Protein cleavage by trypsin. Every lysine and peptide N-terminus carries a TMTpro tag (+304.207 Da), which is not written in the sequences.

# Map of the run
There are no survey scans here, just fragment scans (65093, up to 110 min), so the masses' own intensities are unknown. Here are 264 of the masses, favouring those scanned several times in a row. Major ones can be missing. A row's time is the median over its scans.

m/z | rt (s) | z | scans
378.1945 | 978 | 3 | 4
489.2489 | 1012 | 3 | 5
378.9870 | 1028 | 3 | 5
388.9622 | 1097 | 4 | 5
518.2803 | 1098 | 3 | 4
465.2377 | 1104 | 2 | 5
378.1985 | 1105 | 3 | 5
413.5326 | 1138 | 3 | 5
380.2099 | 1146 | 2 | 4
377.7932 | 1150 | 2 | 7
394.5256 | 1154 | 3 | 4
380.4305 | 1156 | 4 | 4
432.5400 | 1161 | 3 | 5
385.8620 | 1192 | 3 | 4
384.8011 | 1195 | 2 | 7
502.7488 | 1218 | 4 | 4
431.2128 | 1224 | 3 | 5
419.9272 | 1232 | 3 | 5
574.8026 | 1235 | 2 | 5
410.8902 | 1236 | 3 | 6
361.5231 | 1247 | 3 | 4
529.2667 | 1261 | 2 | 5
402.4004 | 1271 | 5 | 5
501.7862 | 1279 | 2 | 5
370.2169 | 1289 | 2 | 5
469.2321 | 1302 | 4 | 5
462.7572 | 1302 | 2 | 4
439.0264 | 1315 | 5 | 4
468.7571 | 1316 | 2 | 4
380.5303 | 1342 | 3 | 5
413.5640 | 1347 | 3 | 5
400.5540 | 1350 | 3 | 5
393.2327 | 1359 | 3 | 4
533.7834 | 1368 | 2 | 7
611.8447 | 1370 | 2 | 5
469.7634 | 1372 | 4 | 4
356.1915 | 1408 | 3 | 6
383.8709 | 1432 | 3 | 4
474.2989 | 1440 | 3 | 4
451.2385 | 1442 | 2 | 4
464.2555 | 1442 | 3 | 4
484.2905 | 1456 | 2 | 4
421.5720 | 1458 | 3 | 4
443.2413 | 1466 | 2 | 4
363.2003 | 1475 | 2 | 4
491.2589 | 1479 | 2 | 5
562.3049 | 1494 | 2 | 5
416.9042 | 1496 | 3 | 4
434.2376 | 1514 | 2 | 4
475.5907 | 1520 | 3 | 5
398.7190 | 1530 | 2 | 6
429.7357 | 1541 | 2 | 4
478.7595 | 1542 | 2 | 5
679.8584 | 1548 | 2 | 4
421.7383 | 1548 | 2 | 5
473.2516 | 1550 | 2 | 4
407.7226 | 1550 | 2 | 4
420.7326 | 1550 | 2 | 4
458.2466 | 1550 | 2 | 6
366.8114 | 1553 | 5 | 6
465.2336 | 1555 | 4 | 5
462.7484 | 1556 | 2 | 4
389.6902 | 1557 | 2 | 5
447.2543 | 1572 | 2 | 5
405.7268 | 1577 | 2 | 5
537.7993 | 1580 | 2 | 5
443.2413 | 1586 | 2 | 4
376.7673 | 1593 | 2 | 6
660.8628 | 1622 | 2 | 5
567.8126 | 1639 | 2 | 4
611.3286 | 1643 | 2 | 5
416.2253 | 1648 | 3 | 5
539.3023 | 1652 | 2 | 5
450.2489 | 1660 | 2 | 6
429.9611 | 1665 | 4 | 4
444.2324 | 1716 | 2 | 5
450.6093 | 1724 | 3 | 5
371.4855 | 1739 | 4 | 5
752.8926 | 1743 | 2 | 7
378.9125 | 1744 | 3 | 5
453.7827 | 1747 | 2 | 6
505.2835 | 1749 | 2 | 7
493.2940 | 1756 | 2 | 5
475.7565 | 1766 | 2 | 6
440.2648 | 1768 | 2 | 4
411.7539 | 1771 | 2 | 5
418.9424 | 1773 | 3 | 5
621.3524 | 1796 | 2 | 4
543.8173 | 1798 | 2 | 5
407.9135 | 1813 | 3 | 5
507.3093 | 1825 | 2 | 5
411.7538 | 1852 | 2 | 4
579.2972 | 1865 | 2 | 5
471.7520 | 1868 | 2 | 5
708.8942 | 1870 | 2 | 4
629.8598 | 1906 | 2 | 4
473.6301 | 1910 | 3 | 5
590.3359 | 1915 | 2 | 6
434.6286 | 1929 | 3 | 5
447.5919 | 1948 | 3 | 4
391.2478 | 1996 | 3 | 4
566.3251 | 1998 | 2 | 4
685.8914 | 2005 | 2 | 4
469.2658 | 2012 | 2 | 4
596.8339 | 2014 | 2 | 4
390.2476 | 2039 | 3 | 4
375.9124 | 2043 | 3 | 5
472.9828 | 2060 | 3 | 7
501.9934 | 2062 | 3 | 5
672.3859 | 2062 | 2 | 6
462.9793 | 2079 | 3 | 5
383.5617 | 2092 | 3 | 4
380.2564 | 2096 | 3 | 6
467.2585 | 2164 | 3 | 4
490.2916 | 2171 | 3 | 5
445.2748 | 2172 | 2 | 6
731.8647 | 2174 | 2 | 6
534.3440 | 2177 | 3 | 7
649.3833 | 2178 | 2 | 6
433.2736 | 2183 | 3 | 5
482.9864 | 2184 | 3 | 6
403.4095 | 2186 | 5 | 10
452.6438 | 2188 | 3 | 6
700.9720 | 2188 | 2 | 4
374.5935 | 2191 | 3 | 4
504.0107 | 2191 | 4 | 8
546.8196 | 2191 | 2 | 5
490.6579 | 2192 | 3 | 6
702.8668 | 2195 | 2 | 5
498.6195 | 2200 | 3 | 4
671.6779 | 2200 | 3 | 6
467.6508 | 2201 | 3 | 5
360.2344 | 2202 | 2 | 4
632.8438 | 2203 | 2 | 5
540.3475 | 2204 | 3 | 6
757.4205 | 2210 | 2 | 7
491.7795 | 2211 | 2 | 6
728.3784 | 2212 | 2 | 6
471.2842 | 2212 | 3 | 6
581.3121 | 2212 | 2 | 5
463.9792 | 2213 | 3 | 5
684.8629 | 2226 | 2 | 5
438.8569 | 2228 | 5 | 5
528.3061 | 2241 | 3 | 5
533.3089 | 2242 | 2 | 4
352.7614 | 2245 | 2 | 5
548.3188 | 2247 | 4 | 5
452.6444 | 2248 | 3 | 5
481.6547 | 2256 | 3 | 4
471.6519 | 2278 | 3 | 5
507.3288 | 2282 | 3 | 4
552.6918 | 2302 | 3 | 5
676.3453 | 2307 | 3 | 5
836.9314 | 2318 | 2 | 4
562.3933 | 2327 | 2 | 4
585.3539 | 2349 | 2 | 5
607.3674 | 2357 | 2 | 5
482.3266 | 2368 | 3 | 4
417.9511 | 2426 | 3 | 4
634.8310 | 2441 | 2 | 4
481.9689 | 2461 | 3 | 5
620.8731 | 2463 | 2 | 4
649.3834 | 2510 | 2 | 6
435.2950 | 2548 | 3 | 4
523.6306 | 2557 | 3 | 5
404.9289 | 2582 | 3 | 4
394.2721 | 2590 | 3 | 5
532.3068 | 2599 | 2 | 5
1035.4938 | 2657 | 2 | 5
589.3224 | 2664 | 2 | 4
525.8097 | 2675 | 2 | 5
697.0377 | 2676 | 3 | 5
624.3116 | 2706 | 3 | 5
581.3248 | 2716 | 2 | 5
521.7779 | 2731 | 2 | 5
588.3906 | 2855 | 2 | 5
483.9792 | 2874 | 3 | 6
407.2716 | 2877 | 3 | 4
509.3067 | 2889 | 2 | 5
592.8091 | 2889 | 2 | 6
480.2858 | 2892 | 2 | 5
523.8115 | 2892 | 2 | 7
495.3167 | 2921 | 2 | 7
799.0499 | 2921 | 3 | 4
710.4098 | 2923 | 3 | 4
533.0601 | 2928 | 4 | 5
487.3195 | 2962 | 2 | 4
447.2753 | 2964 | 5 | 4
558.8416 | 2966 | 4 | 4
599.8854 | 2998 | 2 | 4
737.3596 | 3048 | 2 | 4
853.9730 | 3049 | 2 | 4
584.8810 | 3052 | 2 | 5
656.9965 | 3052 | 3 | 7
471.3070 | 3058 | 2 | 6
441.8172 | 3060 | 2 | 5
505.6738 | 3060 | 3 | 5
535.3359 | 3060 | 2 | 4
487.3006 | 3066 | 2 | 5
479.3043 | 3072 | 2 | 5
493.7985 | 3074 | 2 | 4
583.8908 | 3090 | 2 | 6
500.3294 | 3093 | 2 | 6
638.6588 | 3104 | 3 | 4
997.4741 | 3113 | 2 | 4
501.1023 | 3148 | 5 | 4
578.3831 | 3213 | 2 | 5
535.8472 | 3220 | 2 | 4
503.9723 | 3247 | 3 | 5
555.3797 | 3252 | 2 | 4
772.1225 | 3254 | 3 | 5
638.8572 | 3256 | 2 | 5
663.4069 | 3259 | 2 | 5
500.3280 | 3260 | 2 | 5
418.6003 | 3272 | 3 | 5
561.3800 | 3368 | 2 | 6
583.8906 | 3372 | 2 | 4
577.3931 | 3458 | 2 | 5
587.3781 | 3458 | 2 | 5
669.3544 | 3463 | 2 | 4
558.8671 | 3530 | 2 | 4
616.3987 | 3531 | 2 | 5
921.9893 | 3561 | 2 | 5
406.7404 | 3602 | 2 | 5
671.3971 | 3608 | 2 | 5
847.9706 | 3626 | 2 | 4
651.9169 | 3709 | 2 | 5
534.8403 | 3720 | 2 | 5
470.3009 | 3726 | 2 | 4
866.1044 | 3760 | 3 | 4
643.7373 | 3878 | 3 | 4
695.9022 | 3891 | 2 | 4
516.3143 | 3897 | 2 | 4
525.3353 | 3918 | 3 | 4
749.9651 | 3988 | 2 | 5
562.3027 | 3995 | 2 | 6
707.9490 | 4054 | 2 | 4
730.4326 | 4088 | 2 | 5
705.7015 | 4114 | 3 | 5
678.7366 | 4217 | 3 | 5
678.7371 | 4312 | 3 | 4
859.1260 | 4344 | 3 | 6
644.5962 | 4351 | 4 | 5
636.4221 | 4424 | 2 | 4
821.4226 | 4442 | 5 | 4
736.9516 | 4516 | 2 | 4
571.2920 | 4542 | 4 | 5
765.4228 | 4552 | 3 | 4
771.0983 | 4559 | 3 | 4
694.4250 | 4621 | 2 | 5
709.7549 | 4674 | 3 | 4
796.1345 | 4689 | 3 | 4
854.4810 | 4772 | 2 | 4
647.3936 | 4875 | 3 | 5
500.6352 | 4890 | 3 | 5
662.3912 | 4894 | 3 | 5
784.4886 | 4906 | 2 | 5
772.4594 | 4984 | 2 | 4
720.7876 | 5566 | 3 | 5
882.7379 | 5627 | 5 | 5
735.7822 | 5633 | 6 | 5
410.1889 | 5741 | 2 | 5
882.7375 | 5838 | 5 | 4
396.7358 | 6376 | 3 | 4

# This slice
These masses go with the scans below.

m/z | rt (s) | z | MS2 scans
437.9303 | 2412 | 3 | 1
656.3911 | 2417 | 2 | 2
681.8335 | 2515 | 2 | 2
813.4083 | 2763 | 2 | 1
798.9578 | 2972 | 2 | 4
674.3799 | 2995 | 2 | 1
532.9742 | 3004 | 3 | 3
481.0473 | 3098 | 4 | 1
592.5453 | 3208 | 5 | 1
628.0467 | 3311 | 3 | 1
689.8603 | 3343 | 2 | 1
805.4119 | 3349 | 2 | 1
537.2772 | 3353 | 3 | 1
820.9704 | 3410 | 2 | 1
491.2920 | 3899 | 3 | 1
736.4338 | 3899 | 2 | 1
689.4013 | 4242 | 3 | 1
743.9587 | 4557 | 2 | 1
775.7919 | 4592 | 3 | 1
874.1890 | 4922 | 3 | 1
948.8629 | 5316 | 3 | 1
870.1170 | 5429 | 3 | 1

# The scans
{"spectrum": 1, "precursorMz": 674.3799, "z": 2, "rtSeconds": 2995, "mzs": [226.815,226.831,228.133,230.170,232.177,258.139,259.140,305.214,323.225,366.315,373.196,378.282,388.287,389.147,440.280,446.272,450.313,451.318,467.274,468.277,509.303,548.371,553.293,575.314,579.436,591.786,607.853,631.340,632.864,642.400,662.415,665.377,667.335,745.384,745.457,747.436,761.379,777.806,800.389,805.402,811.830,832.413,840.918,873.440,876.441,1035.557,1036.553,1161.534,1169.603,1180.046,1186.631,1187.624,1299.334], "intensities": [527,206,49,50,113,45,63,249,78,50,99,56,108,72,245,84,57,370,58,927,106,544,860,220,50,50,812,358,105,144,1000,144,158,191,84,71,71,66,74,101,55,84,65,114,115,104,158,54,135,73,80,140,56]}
Peaks accounted for: -
What it could be: unidentified
Some peaks fit a peptide that may have been co-isolated: YYNQAAADDDKAADEAVTR (4+, m/z 674.59): y4+ 446.272, y5+ 575.314, b2+ 631.340, b3+ 745.384, y7+ 761.379, y8+ 832.413, b4+ 873.440

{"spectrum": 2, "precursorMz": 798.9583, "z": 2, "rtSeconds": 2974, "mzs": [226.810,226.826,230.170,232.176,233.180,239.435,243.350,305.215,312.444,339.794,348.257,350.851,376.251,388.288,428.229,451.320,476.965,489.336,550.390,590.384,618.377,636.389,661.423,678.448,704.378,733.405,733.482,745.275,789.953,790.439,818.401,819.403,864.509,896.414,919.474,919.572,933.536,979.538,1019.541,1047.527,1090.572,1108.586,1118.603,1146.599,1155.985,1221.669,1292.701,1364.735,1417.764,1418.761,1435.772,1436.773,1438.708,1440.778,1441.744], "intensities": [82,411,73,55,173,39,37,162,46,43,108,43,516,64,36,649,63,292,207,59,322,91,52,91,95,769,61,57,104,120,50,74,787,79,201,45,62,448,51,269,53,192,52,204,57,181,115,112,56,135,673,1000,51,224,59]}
Peaks accounted for:
- 451.320: y1+ +K
- 550.390: y2+ +V
- 678.448: y3+ +Q
- 864.509: y5+ +GE
- 979.538: y6+ +N(deam)
- 1108.586: y7+ +E
- 1221.669: y8+ +L
- 376.251: b1+ +A
- 489.336: b2+ +L
- 618.377: b3+ +E
- 733.405: b4+ +N(deam)
- 919.474: b6+ +GE
- 1047.527: b7+ +Q
- 1146.599: b8+ +V
- 661.423: y3-NH3+
- 1090.572: y7-H2O+
- 348.257: a1+
- 590.384: a3+
- 1118.603: a8+
- 789.953: precursor-H2O++
- 305.215: intact tag
What it could be:
1. ALEN(deam)GEQVK (0.99)

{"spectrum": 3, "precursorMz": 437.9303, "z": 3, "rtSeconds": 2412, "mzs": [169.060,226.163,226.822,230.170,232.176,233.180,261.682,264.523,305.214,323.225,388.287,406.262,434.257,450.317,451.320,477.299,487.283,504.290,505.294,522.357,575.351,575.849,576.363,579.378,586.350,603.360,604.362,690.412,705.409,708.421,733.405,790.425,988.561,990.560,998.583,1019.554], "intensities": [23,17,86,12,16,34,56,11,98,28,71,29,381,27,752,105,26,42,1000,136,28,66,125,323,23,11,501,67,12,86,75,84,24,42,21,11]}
Peaks accounted for:
- 451.320: y1+ +K
- 226.163: y1++
- 522.357: y2+ +A
- 261.682: y2++
- 579.378: y3+ +G
- 708.421: y4+ +E
- 434.257: b1+ +E
- 505.294: b2+ +A
- 604.362: b3+ +V
- 733.405: b4+ +E
- 790.425: b5+ +G
- 690.412: y4-H2O+
- 487.283: b2-H2O+
- 586.350: b3-H2O+
- 406.262: a1+
- 477.299: a2+
- 576.363: a3+
- 705.409: a4+
- 305.214: intact tag
What it could be:
1. EAVEGAK (0.99)

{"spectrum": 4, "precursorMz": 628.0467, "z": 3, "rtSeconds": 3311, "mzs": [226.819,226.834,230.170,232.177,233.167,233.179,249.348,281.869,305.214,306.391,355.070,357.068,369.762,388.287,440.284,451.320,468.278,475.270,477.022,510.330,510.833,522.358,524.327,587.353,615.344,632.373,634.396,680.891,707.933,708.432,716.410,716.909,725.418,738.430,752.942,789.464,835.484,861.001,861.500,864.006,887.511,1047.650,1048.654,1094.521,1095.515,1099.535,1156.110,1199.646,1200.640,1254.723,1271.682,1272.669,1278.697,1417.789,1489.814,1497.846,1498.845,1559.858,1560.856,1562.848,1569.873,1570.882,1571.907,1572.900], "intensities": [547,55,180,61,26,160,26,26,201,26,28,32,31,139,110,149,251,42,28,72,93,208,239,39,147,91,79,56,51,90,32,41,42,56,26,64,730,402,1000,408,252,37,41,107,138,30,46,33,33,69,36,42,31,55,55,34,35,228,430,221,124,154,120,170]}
Peaks accounted for:
- 451.320: y1+ +K
- 522.358: y2+ +A
- 738.430: y4+ +SE
- 835.484: y5+ +P
- 634.396: y6++ +K
- 707.933: y7++ +F
- 468.278: b1+ +Y
- 615.344: b2+ +F
- 1047.650: b3+ +K
- 524.327: b3++
- 680.891: b6++ +PSE
- 716.410: b7++ +A
- 440.284: a1+
- 587.353: a2+
- 305.214: intact tag
- 716.909: b7++ isotope
- 1048.654: b3+ isotope
What it could be:
1. YFKPSEAK (0.99)

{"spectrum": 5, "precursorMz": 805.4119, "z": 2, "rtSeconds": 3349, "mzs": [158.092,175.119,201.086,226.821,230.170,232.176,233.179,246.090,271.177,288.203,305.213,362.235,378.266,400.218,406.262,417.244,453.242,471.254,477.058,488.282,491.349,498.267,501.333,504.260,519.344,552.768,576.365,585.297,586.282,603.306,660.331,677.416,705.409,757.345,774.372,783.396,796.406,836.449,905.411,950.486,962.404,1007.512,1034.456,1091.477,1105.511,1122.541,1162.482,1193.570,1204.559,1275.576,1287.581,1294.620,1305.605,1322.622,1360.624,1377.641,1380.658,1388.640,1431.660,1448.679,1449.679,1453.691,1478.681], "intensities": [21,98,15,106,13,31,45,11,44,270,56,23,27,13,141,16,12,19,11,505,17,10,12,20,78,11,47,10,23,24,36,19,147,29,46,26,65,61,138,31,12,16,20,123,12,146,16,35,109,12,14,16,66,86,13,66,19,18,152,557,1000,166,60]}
Peaks accounted for:
- 175.119: y1+ +R
- 288.203: y2+ +L
- 417.244: y3+ +E
- 488.282: y4+ +A
- 603.306: y5+ +D
- 660.331: y6+ +G
- 774.372: y7+ +N
- 905.411: y8+ +M
- 1034.456: y9+ +E
- 1091.477: y10+ +G
- 1204.559: y11+ +L
- 406.262: b1+ +T
- 519.344: b2+ +L
- 576.365: b3+ +G
- 705.409: b4+ +E
- 836.449: b5+ +M
- 950.486: b6+ +N
- 1007.512: b7+ +G
- 1122.541: b8+ +D
- 1193.570: b9+ +A
- 1322.622: b10+ +E
- 158.092: y1-NH3+
- 271.177: y2-NH3+
- 400.218: y3-NH3+
- 471.254: y4-NH3+
- 585.297: y5-H2O+
- 586.282: y5-NH3+
- 757.345: y7-NH3+
- 501.333: b2-H2O+
- 1105.511: b8-NH3+
- 378.266: a1+
- 491.349: a2+
- 677.416: a4+
- 1294.620: a10+
- 796.406: precursor-H2O++
- 201.086: internal AE
- 246.090: internal MN
- 305.213: intact tag
What it could be:
1. TLGEMNGDAELR (0.99)

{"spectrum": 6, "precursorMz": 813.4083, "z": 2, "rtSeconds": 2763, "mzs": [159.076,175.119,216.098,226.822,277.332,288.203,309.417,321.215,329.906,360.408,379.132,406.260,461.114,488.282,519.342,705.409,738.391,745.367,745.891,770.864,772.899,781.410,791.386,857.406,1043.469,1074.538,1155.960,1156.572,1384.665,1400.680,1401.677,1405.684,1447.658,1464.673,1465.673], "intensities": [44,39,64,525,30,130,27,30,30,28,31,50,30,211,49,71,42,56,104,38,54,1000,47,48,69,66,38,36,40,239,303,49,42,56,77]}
Against scan 5, the neutral mass is about 15.99 Da heavier. The peaks in common include scan 5's b1+, b2+, b4+, y1+, y2+ and y4+.
Peaks accounted for:
- 175.119: y1+ +R
- 288.203: y2+ +L
- 488.282: y4+ +AE
- 406.260: b1+ +T
- 519.342: b2+ +L
- 705.409: b4+ +GE
- 857.406: y8-CH4SO+
- 1043.469: y10-CH4SO+
- 1074.538: b8-CH4SO+
- 781.410: precursor-CH4SO++
What it could be:
1. TLGEM(ox)NGDAELR (0.90)

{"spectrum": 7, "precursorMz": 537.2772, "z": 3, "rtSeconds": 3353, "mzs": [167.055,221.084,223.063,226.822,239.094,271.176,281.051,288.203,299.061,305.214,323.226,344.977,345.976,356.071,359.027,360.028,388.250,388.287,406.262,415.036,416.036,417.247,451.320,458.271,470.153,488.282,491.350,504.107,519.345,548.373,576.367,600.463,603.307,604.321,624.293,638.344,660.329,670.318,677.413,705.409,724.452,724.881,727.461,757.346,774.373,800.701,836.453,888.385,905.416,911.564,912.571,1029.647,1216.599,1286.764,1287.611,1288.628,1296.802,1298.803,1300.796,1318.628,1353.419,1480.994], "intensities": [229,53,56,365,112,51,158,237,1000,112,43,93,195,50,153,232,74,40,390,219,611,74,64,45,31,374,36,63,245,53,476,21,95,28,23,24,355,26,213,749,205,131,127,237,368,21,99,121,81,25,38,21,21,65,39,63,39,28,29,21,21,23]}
Same neutral mass as scan 5, at another charge and at about the same time. Recurring here: scan 5's b5+, y2+, y3+, y4+, y5+, y6+, y7+ and y8+.
Peaks accounted for:
- 288.203: y2+ +LR
- 417.247: y3+ +E
- 488.282: y4+ +A
- 603.307: y5+ +D
- 660.329: y6+ +G
- 774.373: y7+ +N
- 905.416: y8+ +M
- 406.262: b1+ +T
- 519.345: b2+ +L
- 576.367: b3+ +G
- 705.409: b4+ +E
- 836.453: b5+ +M
- 271.176: y2-NH3+
- 757.346: y7-NH3+
- 888.385: y8-NH3+
- 491.350: a2+
- 548.373: a3+
- 677.413: a4+
- 305.214: intact tag
What it could be:
1. TLGEMNGDAELR (0.99)

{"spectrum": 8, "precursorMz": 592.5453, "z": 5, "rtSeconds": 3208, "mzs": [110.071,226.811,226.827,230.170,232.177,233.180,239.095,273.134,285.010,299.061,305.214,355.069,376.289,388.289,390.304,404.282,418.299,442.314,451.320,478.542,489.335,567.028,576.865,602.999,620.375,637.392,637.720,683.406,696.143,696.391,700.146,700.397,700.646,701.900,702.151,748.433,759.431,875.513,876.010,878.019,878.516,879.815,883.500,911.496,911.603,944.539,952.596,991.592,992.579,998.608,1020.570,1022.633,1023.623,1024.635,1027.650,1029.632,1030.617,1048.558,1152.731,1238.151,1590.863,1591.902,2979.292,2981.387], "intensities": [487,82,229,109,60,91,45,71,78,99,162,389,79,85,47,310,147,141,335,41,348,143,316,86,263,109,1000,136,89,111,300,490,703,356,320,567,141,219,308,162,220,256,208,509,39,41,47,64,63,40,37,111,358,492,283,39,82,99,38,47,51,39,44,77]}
Peaks accounted for:
- 451.320: y1+ +K
- 442.314: y2++ +K
- 1152.731: y5+ +PGD
- 576.865: y5++
- 567.028: y7+++ +KN
- 637.720: y9+++ +PD
- 683.406: y10+++ +H
- 418.299: b1+ +L
- 489.335: b2+ +A
- 620.375: b3+ +M
- 748.433: b4+ +Q
- 911.496: b5+ +Y
- 1048.558: b6+ +H
- 602.999: b10+++
- 390.304: a1+
- 883.500: a5+
- 759.431: internal PDKN
- 110.071: immonium H
- 305.214: intact tag
What it could be:
1. LAMQYHPDKNPGDKK (0.99)

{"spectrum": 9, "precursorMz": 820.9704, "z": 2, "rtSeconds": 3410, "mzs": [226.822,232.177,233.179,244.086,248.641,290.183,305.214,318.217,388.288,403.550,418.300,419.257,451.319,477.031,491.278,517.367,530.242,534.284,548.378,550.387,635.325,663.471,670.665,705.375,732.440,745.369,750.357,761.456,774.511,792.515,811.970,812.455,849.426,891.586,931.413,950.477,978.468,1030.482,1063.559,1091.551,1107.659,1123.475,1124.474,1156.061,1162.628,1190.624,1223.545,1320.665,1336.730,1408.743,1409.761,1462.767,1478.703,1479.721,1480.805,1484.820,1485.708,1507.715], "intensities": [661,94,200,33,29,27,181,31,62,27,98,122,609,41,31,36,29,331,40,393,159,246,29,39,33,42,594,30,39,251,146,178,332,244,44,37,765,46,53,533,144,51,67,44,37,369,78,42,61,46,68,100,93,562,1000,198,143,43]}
Peaks accounted for:
- 451.319: y1+ +K
- 550.387: y2+ +V
- 663.471: y3+ +I
- 792.515: y4+ +E
- 891.586: y5+ +V
- 1107.659: y7+ +TD
- 419.257: b1+ +N
- 534.284: b2+ +D
- 635.325: b3+ +T
- 750.357: b4+ +D
- 849.426: b5+ +V
- 978.468: b6+ +E
- 1091.551: b7+ +I
- 1190.624: b8+ +V
- 774.511: y4-H2O+
- 950.477: a6+
- 1063.559: a7+
- 1162.628: a8+
- 811.970: precursor-H2O++
- 812.455: precursor-NH3++
- 305.214: intact tag
What it could be:
1. NDTDVEIVK (0.99)

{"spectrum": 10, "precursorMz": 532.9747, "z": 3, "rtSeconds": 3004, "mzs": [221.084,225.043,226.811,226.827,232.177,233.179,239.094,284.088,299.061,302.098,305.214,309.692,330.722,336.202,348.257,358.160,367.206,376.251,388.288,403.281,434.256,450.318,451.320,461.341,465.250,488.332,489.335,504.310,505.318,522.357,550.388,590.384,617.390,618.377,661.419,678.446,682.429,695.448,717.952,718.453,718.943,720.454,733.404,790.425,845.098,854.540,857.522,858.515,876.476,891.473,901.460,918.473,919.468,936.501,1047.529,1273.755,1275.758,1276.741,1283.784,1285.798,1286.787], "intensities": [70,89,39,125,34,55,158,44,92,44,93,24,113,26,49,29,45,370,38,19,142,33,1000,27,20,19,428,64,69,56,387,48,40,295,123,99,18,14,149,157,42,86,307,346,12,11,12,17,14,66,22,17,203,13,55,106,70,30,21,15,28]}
Same neutral mass as scan 2, in a different charge state. The peaks in common include scan 2's b2+, b3+, b4+, b6+, b7+, y1+, y2+ and y3+.
Peaks accounted for:
- 451.320: y1+ +K
- 550.388: y2+ +V
- 678.446: y3+ +Q
- 376.251: b1+ +A
- 489.335: b2+ +L
- 618.377: b3+ +E
- 733.404: b4+ +N(deam)
- 790.425: b5+ +G
- 919.468: b6+ +E
- 1047.529: b7+ +Q
- 661.419: y3-NH3+
- 901.460: b6-H2O+
- 348.257: a1+
- 461.341: a2+
- 590.384: a3+
- 891.473: a6+
- 284.088: internal EN(deam)G-H2O
- 302.098: internal EN(deam)G
- 358.160: internal LEN(deam)
- 305.214: intact tag
What it could be:
1. ALEN(deam)GEQVK (0.99)

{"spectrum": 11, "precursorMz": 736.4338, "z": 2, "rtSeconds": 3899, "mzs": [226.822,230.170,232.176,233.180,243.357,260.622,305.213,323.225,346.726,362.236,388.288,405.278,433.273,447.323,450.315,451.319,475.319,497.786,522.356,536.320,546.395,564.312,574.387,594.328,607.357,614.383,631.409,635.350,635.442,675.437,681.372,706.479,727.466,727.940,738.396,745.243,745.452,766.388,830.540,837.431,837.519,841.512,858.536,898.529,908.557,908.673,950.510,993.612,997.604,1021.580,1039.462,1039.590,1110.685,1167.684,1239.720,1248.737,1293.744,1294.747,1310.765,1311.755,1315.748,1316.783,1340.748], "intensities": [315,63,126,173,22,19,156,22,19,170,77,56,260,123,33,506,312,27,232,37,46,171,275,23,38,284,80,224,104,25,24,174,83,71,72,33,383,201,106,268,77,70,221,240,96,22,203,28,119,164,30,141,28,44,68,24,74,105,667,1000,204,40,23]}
Peaks accounted for:
- 451.319: y1+ +K
- 522.356: y2+ +A
- 635.442: y3+ +L
- 706.479: y4+ +A
- 837.519: y5+ +M
- 908.557: y6+ +A
- 1039.590: y7+ +M
- 433.273: b1+ +Q
- 564.312: b2+ +M
- 635.350: b3+ +A
- 766.388: b4+ +M
- 837.431: b5+ +A
- 950.510: b6+ +L
- 405.278: a1+
- 536.320: a2+
- 607.357: a3+
- 738.396: a4+
- 305.213: intact tag
What it could be:
1. QMAMALAK (0.99)
Probable co-eluting peptide: GIVGNIYK (2+, m/z 736.46): b2+ 475.319, b3+ 574.387, y2+ 614.383, b4+ 631.409, y3+ 727.466, b5+ 745.452, y4+ 841.512, b6+ 858.536, y5+ 898.529, y6+ 997.604, y7+ 1110.685

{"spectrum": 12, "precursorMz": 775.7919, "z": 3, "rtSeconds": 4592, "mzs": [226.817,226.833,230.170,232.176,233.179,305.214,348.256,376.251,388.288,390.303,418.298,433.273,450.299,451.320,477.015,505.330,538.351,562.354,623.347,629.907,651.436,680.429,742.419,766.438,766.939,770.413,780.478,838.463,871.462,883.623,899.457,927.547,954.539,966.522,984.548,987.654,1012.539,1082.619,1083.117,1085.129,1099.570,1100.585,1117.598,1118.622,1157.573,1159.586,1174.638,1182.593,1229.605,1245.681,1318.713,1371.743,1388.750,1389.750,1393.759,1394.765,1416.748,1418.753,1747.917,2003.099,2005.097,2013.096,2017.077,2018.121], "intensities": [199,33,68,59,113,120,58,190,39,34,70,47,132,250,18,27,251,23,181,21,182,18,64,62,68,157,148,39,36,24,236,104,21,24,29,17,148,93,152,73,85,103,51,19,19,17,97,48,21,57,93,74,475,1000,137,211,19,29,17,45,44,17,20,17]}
Peaks accounted for:
- 451.320: y1+ +K
- 883.623: y2+ +K
- 629.907: y5++ +DFL
- 680.429: y6++ +T
- 954.539: y11++
- 418.298: b1+ +I
- 505.330: b2+ +S
- 562.354: b3+ +G
- 838.463: b5+ +FE
- 966.522: b6+ +Q
- 1182.593: b8+ +TD
- 390.303: a1+
- 305.214: intact tag
What it could be:
1. ISGFEQTDFLKK (0.90)

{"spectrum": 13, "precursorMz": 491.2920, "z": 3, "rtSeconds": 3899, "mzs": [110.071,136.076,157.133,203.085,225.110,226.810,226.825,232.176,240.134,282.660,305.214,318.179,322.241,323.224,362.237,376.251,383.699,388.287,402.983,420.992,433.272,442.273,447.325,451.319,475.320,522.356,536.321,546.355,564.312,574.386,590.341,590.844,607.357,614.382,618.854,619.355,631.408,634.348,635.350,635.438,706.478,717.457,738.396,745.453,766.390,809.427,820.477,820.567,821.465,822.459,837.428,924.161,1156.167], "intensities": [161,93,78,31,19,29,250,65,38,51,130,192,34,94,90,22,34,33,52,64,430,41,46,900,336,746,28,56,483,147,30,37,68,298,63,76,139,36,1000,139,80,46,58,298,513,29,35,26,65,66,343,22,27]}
The same neutral mass as scan 11, at another charge and at about the same time. Shared peaks include scan 11's b2+, b3+, b4+, b5+, y1+, y2+, y3+ and y4+.
Peaks accounted for:
- 451.319: y1+ +K
- 522.356: y2+ +A
- 635.438: y3+ +L
- 706.478: y4+ +A
- 433.272: b1+ +Q
- 564.312: b2+ +M
- 635.350: b3+ +A
- 766.390: b4+ +M
- 837.428: b5+ +A
- 536.321: a2+
- 607.357: a3+
- 738.396: a4+
- 809.427: a5+
- 203.085: internal MA
- 305.214: intact tag
What it could be:
1. QMAMALAK (0.99)

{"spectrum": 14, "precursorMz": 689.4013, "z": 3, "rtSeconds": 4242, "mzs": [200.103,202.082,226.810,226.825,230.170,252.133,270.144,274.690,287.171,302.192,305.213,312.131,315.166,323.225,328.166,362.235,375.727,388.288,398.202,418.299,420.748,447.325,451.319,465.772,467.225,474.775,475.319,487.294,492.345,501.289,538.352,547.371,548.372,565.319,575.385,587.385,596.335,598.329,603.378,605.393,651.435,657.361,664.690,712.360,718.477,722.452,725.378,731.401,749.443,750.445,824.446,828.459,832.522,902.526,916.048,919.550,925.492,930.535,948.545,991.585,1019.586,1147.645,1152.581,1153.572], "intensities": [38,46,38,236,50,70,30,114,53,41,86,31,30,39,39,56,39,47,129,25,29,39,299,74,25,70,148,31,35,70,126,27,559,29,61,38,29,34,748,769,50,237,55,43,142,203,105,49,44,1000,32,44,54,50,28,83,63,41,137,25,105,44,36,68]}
Peaks accounted for:
- 451.319: y1+ +K
- 548.372: y2+ +P
- 274.690: y2++
- 605.393: y3+ +G
- 718.477: y4+ +L
- 832.522: y5+ +N
- 919.550: y6+ +S
- 362.235: b1+ +G
- 475.319: b2+ +L
- 603.378: b3+ +Q
- 750.445: b4+ +F
- 948.545: b6+ +PT
- 1019.586: b7+ +A
- 1147.645: b8+ +Q
- 587.385: y3-H2O+
- 902.526: y6-NH3+
- 930.535: b6-H2O+
- 447.325: a2+
- 575.385: a3+
- 722.452: a4+
- 991.585: a7+
- 200.103: internal AQ
- 202.082: internal SN
- 252.133: internal PTA-H2O
- 270.144: internal PTA
- 315.166: internal SNL
- 398.202: internal PTAQ
- 305.213: intact tag
What it could be:
1. GLQFPTAQSNLGPK (0.99)

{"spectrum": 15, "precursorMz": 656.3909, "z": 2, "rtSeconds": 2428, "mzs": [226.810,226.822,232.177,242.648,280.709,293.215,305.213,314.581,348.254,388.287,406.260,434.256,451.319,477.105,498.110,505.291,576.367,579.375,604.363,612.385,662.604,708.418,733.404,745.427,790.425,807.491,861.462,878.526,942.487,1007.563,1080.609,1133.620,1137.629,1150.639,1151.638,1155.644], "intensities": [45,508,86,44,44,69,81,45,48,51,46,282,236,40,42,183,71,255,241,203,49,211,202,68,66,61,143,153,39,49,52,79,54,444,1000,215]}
Same neutral mass as scan 3, at another charge and at about the same time. Recurring here: that scan's b1+, b2+, b3+, b4+, b5+, y1+, y3+ and y4+.
Peaks accounted for:
- 451.319: y1+ +K
- 579.375: y3+ +GA
- 708.418: y4+ +E
- 807.491: y5+ +V
- 878.526: y6+ +A
- 434.256: b1+ +E
- 505.291: b2+ +A
- 604.363: b3+ +V
- 733.404: b4+ +E
- 790.425: b5+ +G
- 861.462: b6+ +A
- 406.260: a1+
- 576.367: a3+
- 305.213: intact tag
What it could be:
1. EAVEGAK (0.99)

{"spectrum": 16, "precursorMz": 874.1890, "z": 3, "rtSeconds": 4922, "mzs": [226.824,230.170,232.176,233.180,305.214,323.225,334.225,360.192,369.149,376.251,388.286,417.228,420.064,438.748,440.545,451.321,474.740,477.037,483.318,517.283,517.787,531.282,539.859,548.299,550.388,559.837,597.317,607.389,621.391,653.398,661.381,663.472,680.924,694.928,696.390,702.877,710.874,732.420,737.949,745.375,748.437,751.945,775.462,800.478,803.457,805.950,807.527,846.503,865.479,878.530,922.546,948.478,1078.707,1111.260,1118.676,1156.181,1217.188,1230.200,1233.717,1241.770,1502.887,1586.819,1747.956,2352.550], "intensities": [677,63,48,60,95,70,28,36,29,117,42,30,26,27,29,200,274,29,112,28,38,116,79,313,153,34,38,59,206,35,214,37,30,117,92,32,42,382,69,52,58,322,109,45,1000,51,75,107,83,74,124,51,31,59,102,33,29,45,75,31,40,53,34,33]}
Peaks accounted for:
- 451.321: y1+ +K
- 550.388: y2+ +V
- 663.472: y3+ +I
- 807.527: y5+ +GS
- 922.546: y6+ +D
- 1118.676: y8+ +PV
- 559.837: y8++
- 483.318: b3++ +KVE
- 1078.707: b4+ +I
- 539.859: b4++
- 1241.770: b5+ +Y
- 621.391: b5++
- 694.928: b6++ +F
- 1502.887: b7+ +N
- 751.945: b7++
- 800.478: b8++ +P
- 305.214: intact tag
What it could be:
1. KVEIYFNPVDGSIVK (0.99)

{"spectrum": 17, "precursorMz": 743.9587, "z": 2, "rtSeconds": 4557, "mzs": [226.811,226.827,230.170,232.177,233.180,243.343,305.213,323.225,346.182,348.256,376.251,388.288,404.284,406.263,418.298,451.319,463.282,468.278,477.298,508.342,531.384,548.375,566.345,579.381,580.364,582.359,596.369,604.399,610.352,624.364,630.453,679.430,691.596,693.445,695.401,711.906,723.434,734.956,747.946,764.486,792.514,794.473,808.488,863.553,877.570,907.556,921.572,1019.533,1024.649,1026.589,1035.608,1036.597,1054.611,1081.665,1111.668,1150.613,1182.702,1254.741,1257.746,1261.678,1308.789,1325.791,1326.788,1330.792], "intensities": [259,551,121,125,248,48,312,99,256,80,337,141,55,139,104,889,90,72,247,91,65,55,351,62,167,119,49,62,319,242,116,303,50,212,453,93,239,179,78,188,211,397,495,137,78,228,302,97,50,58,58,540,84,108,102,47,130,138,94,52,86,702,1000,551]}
Peaks accounted for:
- 451.319: y1+ +K
- 580.364: y2+ +E
- 693.445: y3+ +L
- 764.486: y4+ +A
- 877.570: y5+ +L
- 1024.649: y6+ +F
- 1081.665: y7+ +G
- 406.263: b1+ +T
- 463.282: b2+ +G
- 610.352: b3+ +F
- 723.434: b4+ +L
- 794.473: b5+ +A
- 907.556: b6+ +L
- 1036.597: b7+ +E
- 582.359: a3+
- 734.956: precursor-H2O++
- 305.213: intact tag
What it could be:
1. TGFLALEK (0.98)
Probable co-eluting peptide: ATFALIDK (2+, m/z 743.96): b2+ 477.298, y2+ 566.345, b3+ 624.364, y3+ 679.430, b4+ 695.401, y4+ 792.514, b5+ 808.488, y5+ 863.553, b6+ 921.572, y7+ 1111.668

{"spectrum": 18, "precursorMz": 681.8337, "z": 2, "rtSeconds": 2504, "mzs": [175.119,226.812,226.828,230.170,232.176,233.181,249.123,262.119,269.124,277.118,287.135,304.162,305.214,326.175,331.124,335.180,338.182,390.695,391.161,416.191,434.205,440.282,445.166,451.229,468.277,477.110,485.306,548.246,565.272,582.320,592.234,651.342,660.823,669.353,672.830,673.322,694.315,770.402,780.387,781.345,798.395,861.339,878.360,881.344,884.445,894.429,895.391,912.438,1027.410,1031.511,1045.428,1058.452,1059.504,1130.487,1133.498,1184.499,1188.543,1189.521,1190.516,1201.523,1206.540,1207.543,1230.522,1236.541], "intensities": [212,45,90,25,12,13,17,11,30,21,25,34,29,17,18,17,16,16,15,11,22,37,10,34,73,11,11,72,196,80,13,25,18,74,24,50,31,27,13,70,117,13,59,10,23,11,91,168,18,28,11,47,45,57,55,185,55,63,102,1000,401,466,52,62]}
Peaks accounted for:
- 175.119: y1+ +R
- 304.162: y2+ +E
- 451.229: y3+ +F
- 565.272: y4+ +N
- 694.315: y5+ +E
- 781.345: y6+ +S
- 895.391: y7+ +N
- 468.277: b1+ +Y
- 582.320: b2+ +N
- 669.353: b3+ +S
- 798.395: b4+ +E
- 912.438: b5+ +N
- 1059.504: b6+ +F
- 1188.543: b7+ +E
- 287.135: y2-NH3+
- 434.205: y3-NH3+
- 548.246: y4-NH3+
- 878.360: y7-NH3+
- 651.342: b3-H2O+
- 780.387: b4-H2O+
- 894.429: b5-H2O+
- 440.282: a1+
- 770.402: a4+
- 884.445: a5+
- 1031.511: a6+
- 672.830: precursor-H2O++
- 673.322: precursor-NH3++
- 331.124: internal NSE
- 391.161: internal ENF
- 445.166: internal NSEN
- 305.214: intact tag
What it could be:
1. YNSENFER (0.99)

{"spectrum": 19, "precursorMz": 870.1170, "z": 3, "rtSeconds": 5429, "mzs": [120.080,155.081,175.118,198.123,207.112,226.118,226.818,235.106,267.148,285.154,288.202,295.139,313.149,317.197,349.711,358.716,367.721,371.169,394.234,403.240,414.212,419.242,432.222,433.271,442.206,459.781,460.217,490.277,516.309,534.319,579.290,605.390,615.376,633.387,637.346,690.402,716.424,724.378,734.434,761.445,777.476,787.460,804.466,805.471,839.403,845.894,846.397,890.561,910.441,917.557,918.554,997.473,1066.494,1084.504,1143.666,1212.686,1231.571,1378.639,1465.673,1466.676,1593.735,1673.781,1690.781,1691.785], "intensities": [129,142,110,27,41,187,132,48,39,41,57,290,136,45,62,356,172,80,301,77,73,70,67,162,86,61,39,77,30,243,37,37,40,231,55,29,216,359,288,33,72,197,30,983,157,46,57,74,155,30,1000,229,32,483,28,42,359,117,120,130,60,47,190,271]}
Peaks accounted for:
- 175.118: y1+ +R
- 288.202: y2+ +I
- 419.242: y3+ +M
- 490.277: y4+ +A
- 637.346: y5+ +F
- 724.378: y6+ +S
- 839.403: y7+ +D
- 910.441: y8+ +A
- 997.473: y9+ +S
- 1084.504: y10+ +S
- 1231.571: y11+ +F
- 1378.639: y12+ +F
- 1465.673: y13+ +S
- 1593.735: y15+ +GA
- 1690.781: y16+ +P
- 845.894: y16++
- 433.271: b1+ +Q
- 534.319: b2+ +T
- 633.387: b3+ +V
- 734.434: b4+ +T
- 805.471: b5+ +A
- 918.554: b6+ +L
- 1143.666: b9+ +PGA
- 1066.494: y10-H2O+
- 516.309: b2-H2O+
- 615.376: b3-H2O+
- 716.424: b4-H2O+
- 787.460: b5-H2O+
- 1212.686: b10-H2O+
- 605.390: a3+
- 777.476: a5+
- 890.561: a6+
- 155.081: internal PG
- 207.112: internal SF-CO
- 226.118: internal PGA
- 235.106: internal SF
- 313.149: internal PGAS
- 460.217: internal PGASF
- 120.080: immonium F
- 846.397: y16++ isotope
- 1466.676: y13+ isotope
- 1691.785: y16+ isotope
What it could be:
1. QTVTALPGASFFSSADSFAMIR (0.99)

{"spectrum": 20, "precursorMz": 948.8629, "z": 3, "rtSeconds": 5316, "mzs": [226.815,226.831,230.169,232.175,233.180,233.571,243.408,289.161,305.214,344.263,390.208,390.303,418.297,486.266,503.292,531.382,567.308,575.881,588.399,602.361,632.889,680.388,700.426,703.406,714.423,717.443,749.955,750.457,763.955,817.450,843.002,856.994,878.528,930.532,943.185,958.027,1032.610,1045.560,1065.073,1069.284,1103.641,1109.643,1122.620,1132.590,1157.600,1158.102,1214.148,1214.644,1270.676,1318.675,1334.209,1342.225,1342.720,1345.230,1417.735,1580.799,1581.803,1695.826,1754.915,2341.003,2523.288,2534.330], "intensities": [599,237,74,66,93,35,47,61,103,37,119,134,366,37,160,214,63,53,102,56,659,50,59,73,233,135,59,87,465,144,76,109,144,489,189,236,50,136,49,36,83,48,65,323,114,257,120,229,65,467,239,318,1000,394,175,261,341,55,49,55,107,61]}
Peaks accounted for:
- 289.161: y2+ +NR
- 390.208: y3+ +T
- 503.292: y4+ +L
- 602.361: y5+ +V
- 703.406: y6+ +T
- 817.450: y7+ +N
- 930.532: y8+ +L
- 1045.560: y9+ +D
- 1132.590: y10+ +S
- 1318.675: y11+ +W
- 1417.735: y12+ +V
- 1580.799: y13+ +Y
- 1695.826: y14+ +D
- 1157.600: y17++ +GEK
- 1214.148: y18++ +L
- 418.297: b1+ +L
- 531.382: b2+ +L
- 588.399: b3+ +G
- 717.443: b4+ +E
- 632.889: b6++ +KD
- 714.423: b7++ +Y
- 763.955: b8++ +V
- 856.994: b9++ +W
- 958.027: b11++ +SD
- 486.266: y4-NH3+
- 390.303: a1+
- 943.185: precursor-NH3+++
- 305.214: intact tag
- 1158.102: y17++ isotope
- 1214.644: y18++ isotope
- 1581.803: y13+ isotope
What it could be:
1. LLGEKDYVWSDLNTVLTNR (0.99)

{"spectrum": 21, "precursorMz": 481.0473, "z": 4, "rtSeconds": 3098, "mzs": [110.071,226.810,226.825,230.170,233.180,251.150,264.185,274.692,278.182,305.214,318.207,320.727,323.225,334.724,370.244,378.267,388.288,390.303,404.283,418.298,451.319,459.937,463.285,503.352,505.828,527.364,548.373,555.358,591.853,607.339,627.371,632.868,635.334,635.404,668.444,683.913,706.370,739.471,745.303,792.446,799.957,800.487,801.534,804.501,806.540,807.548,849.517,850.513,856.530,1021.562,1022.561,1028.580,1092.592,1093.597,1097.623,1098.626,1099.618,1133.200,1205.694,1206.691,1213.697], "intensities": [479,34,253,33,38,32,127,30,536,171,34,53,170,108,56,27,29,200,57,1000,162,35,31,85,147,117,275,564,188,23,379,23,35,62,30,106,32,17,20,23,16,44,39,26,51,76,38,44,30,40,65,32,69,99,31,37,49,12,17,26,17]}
Peaks accounted for: -
What it could be: unassigned

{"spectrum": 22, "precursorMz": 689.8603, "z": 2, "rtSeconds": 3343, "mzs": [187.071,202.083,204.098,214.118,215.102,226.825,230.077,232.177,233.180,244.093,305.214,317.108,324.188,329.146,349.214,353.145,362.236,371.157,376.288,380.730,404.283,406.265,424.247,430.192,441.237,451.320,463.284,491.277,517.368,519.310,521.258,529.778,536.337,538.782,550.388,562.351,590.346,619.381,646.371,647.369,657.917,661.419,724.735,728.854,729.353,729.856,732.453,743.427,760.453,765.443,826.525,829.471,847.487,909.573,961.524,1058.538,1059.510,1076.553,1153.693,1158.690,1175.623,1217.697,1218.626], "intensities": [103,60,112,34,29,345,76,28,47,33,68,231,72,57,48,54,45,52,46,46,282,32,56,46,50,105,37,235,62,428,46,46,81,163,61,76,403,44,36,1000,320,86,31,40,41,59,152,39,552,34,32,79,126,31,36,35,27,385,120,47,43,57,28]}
Peaks accounted for:
- 204.098: y2+ +NA
- 404.283: b1+ +V
- 519.310: b2+ +D
- 647.369: b3+ +Q
- 760.453: b4+ +L
- 847.487: b5+ +S
- 961.524: b6+ +N
- 1076.553: b7+ +D
- 1175.623: b8+ +V
- 187.071: y2-NH3+
- 743.427: b4-NH3+
- 829.471: b5-H2O+
- 1058.538: b7-H2O+
- 376.288: a1+
- 732.453: a4+
- 202.083: internal SN
- 214.118: internal VN
- 215.102: internal DV
- 230.077: internal ND
- 244.093: internal DQ
- 317.108: internal SND
- 329.146: internal NDV
- 430.192: internal LSND
- 305.214: intact tag
What it could be:
1. VDQLSNDVNA (0.99)

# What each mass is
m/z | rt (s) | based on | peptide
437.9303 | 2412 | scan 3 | EAVEGAK
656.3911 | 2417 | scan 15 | EAVEGAK
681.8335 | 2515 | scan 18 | YNSENFER
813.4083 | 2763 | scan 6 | TLGEM(ox)NGDAELR
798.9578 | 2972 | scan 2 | ALEN(deam)GEQVK
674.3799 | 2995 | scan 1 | not assigned
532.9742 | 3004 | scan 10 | ALEN(deam)GEQVK
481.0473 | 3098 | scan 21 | not assigned
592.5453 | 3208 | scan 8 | LAMQYHPDKNPGDKK
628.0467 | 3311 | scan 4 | YFKPSEAK
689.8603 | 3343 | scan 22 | VDQLSNDVNA
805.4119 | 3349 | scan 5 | TLGEMNGDAELR
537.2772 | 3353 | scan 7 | TLGEMNGDAELR
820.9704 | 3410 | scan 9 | NDTDVEIVK
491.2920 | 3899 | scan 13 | QMAMALAK
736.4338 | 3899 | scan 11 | QMAMALAK
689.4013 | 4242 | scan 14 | GLQFPTAQSNLGPK
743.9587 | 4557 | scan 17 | TGFLALEK
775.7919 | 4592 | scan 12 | ISGFEQTDFLKK
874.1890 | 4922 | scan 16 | KVEIYFNPVDGSIVK
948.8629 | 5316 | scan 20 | LLGEKDYVWSDLNTVLTNR
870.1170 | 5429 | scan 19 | QTVTALPGASFFSSADSFAMIR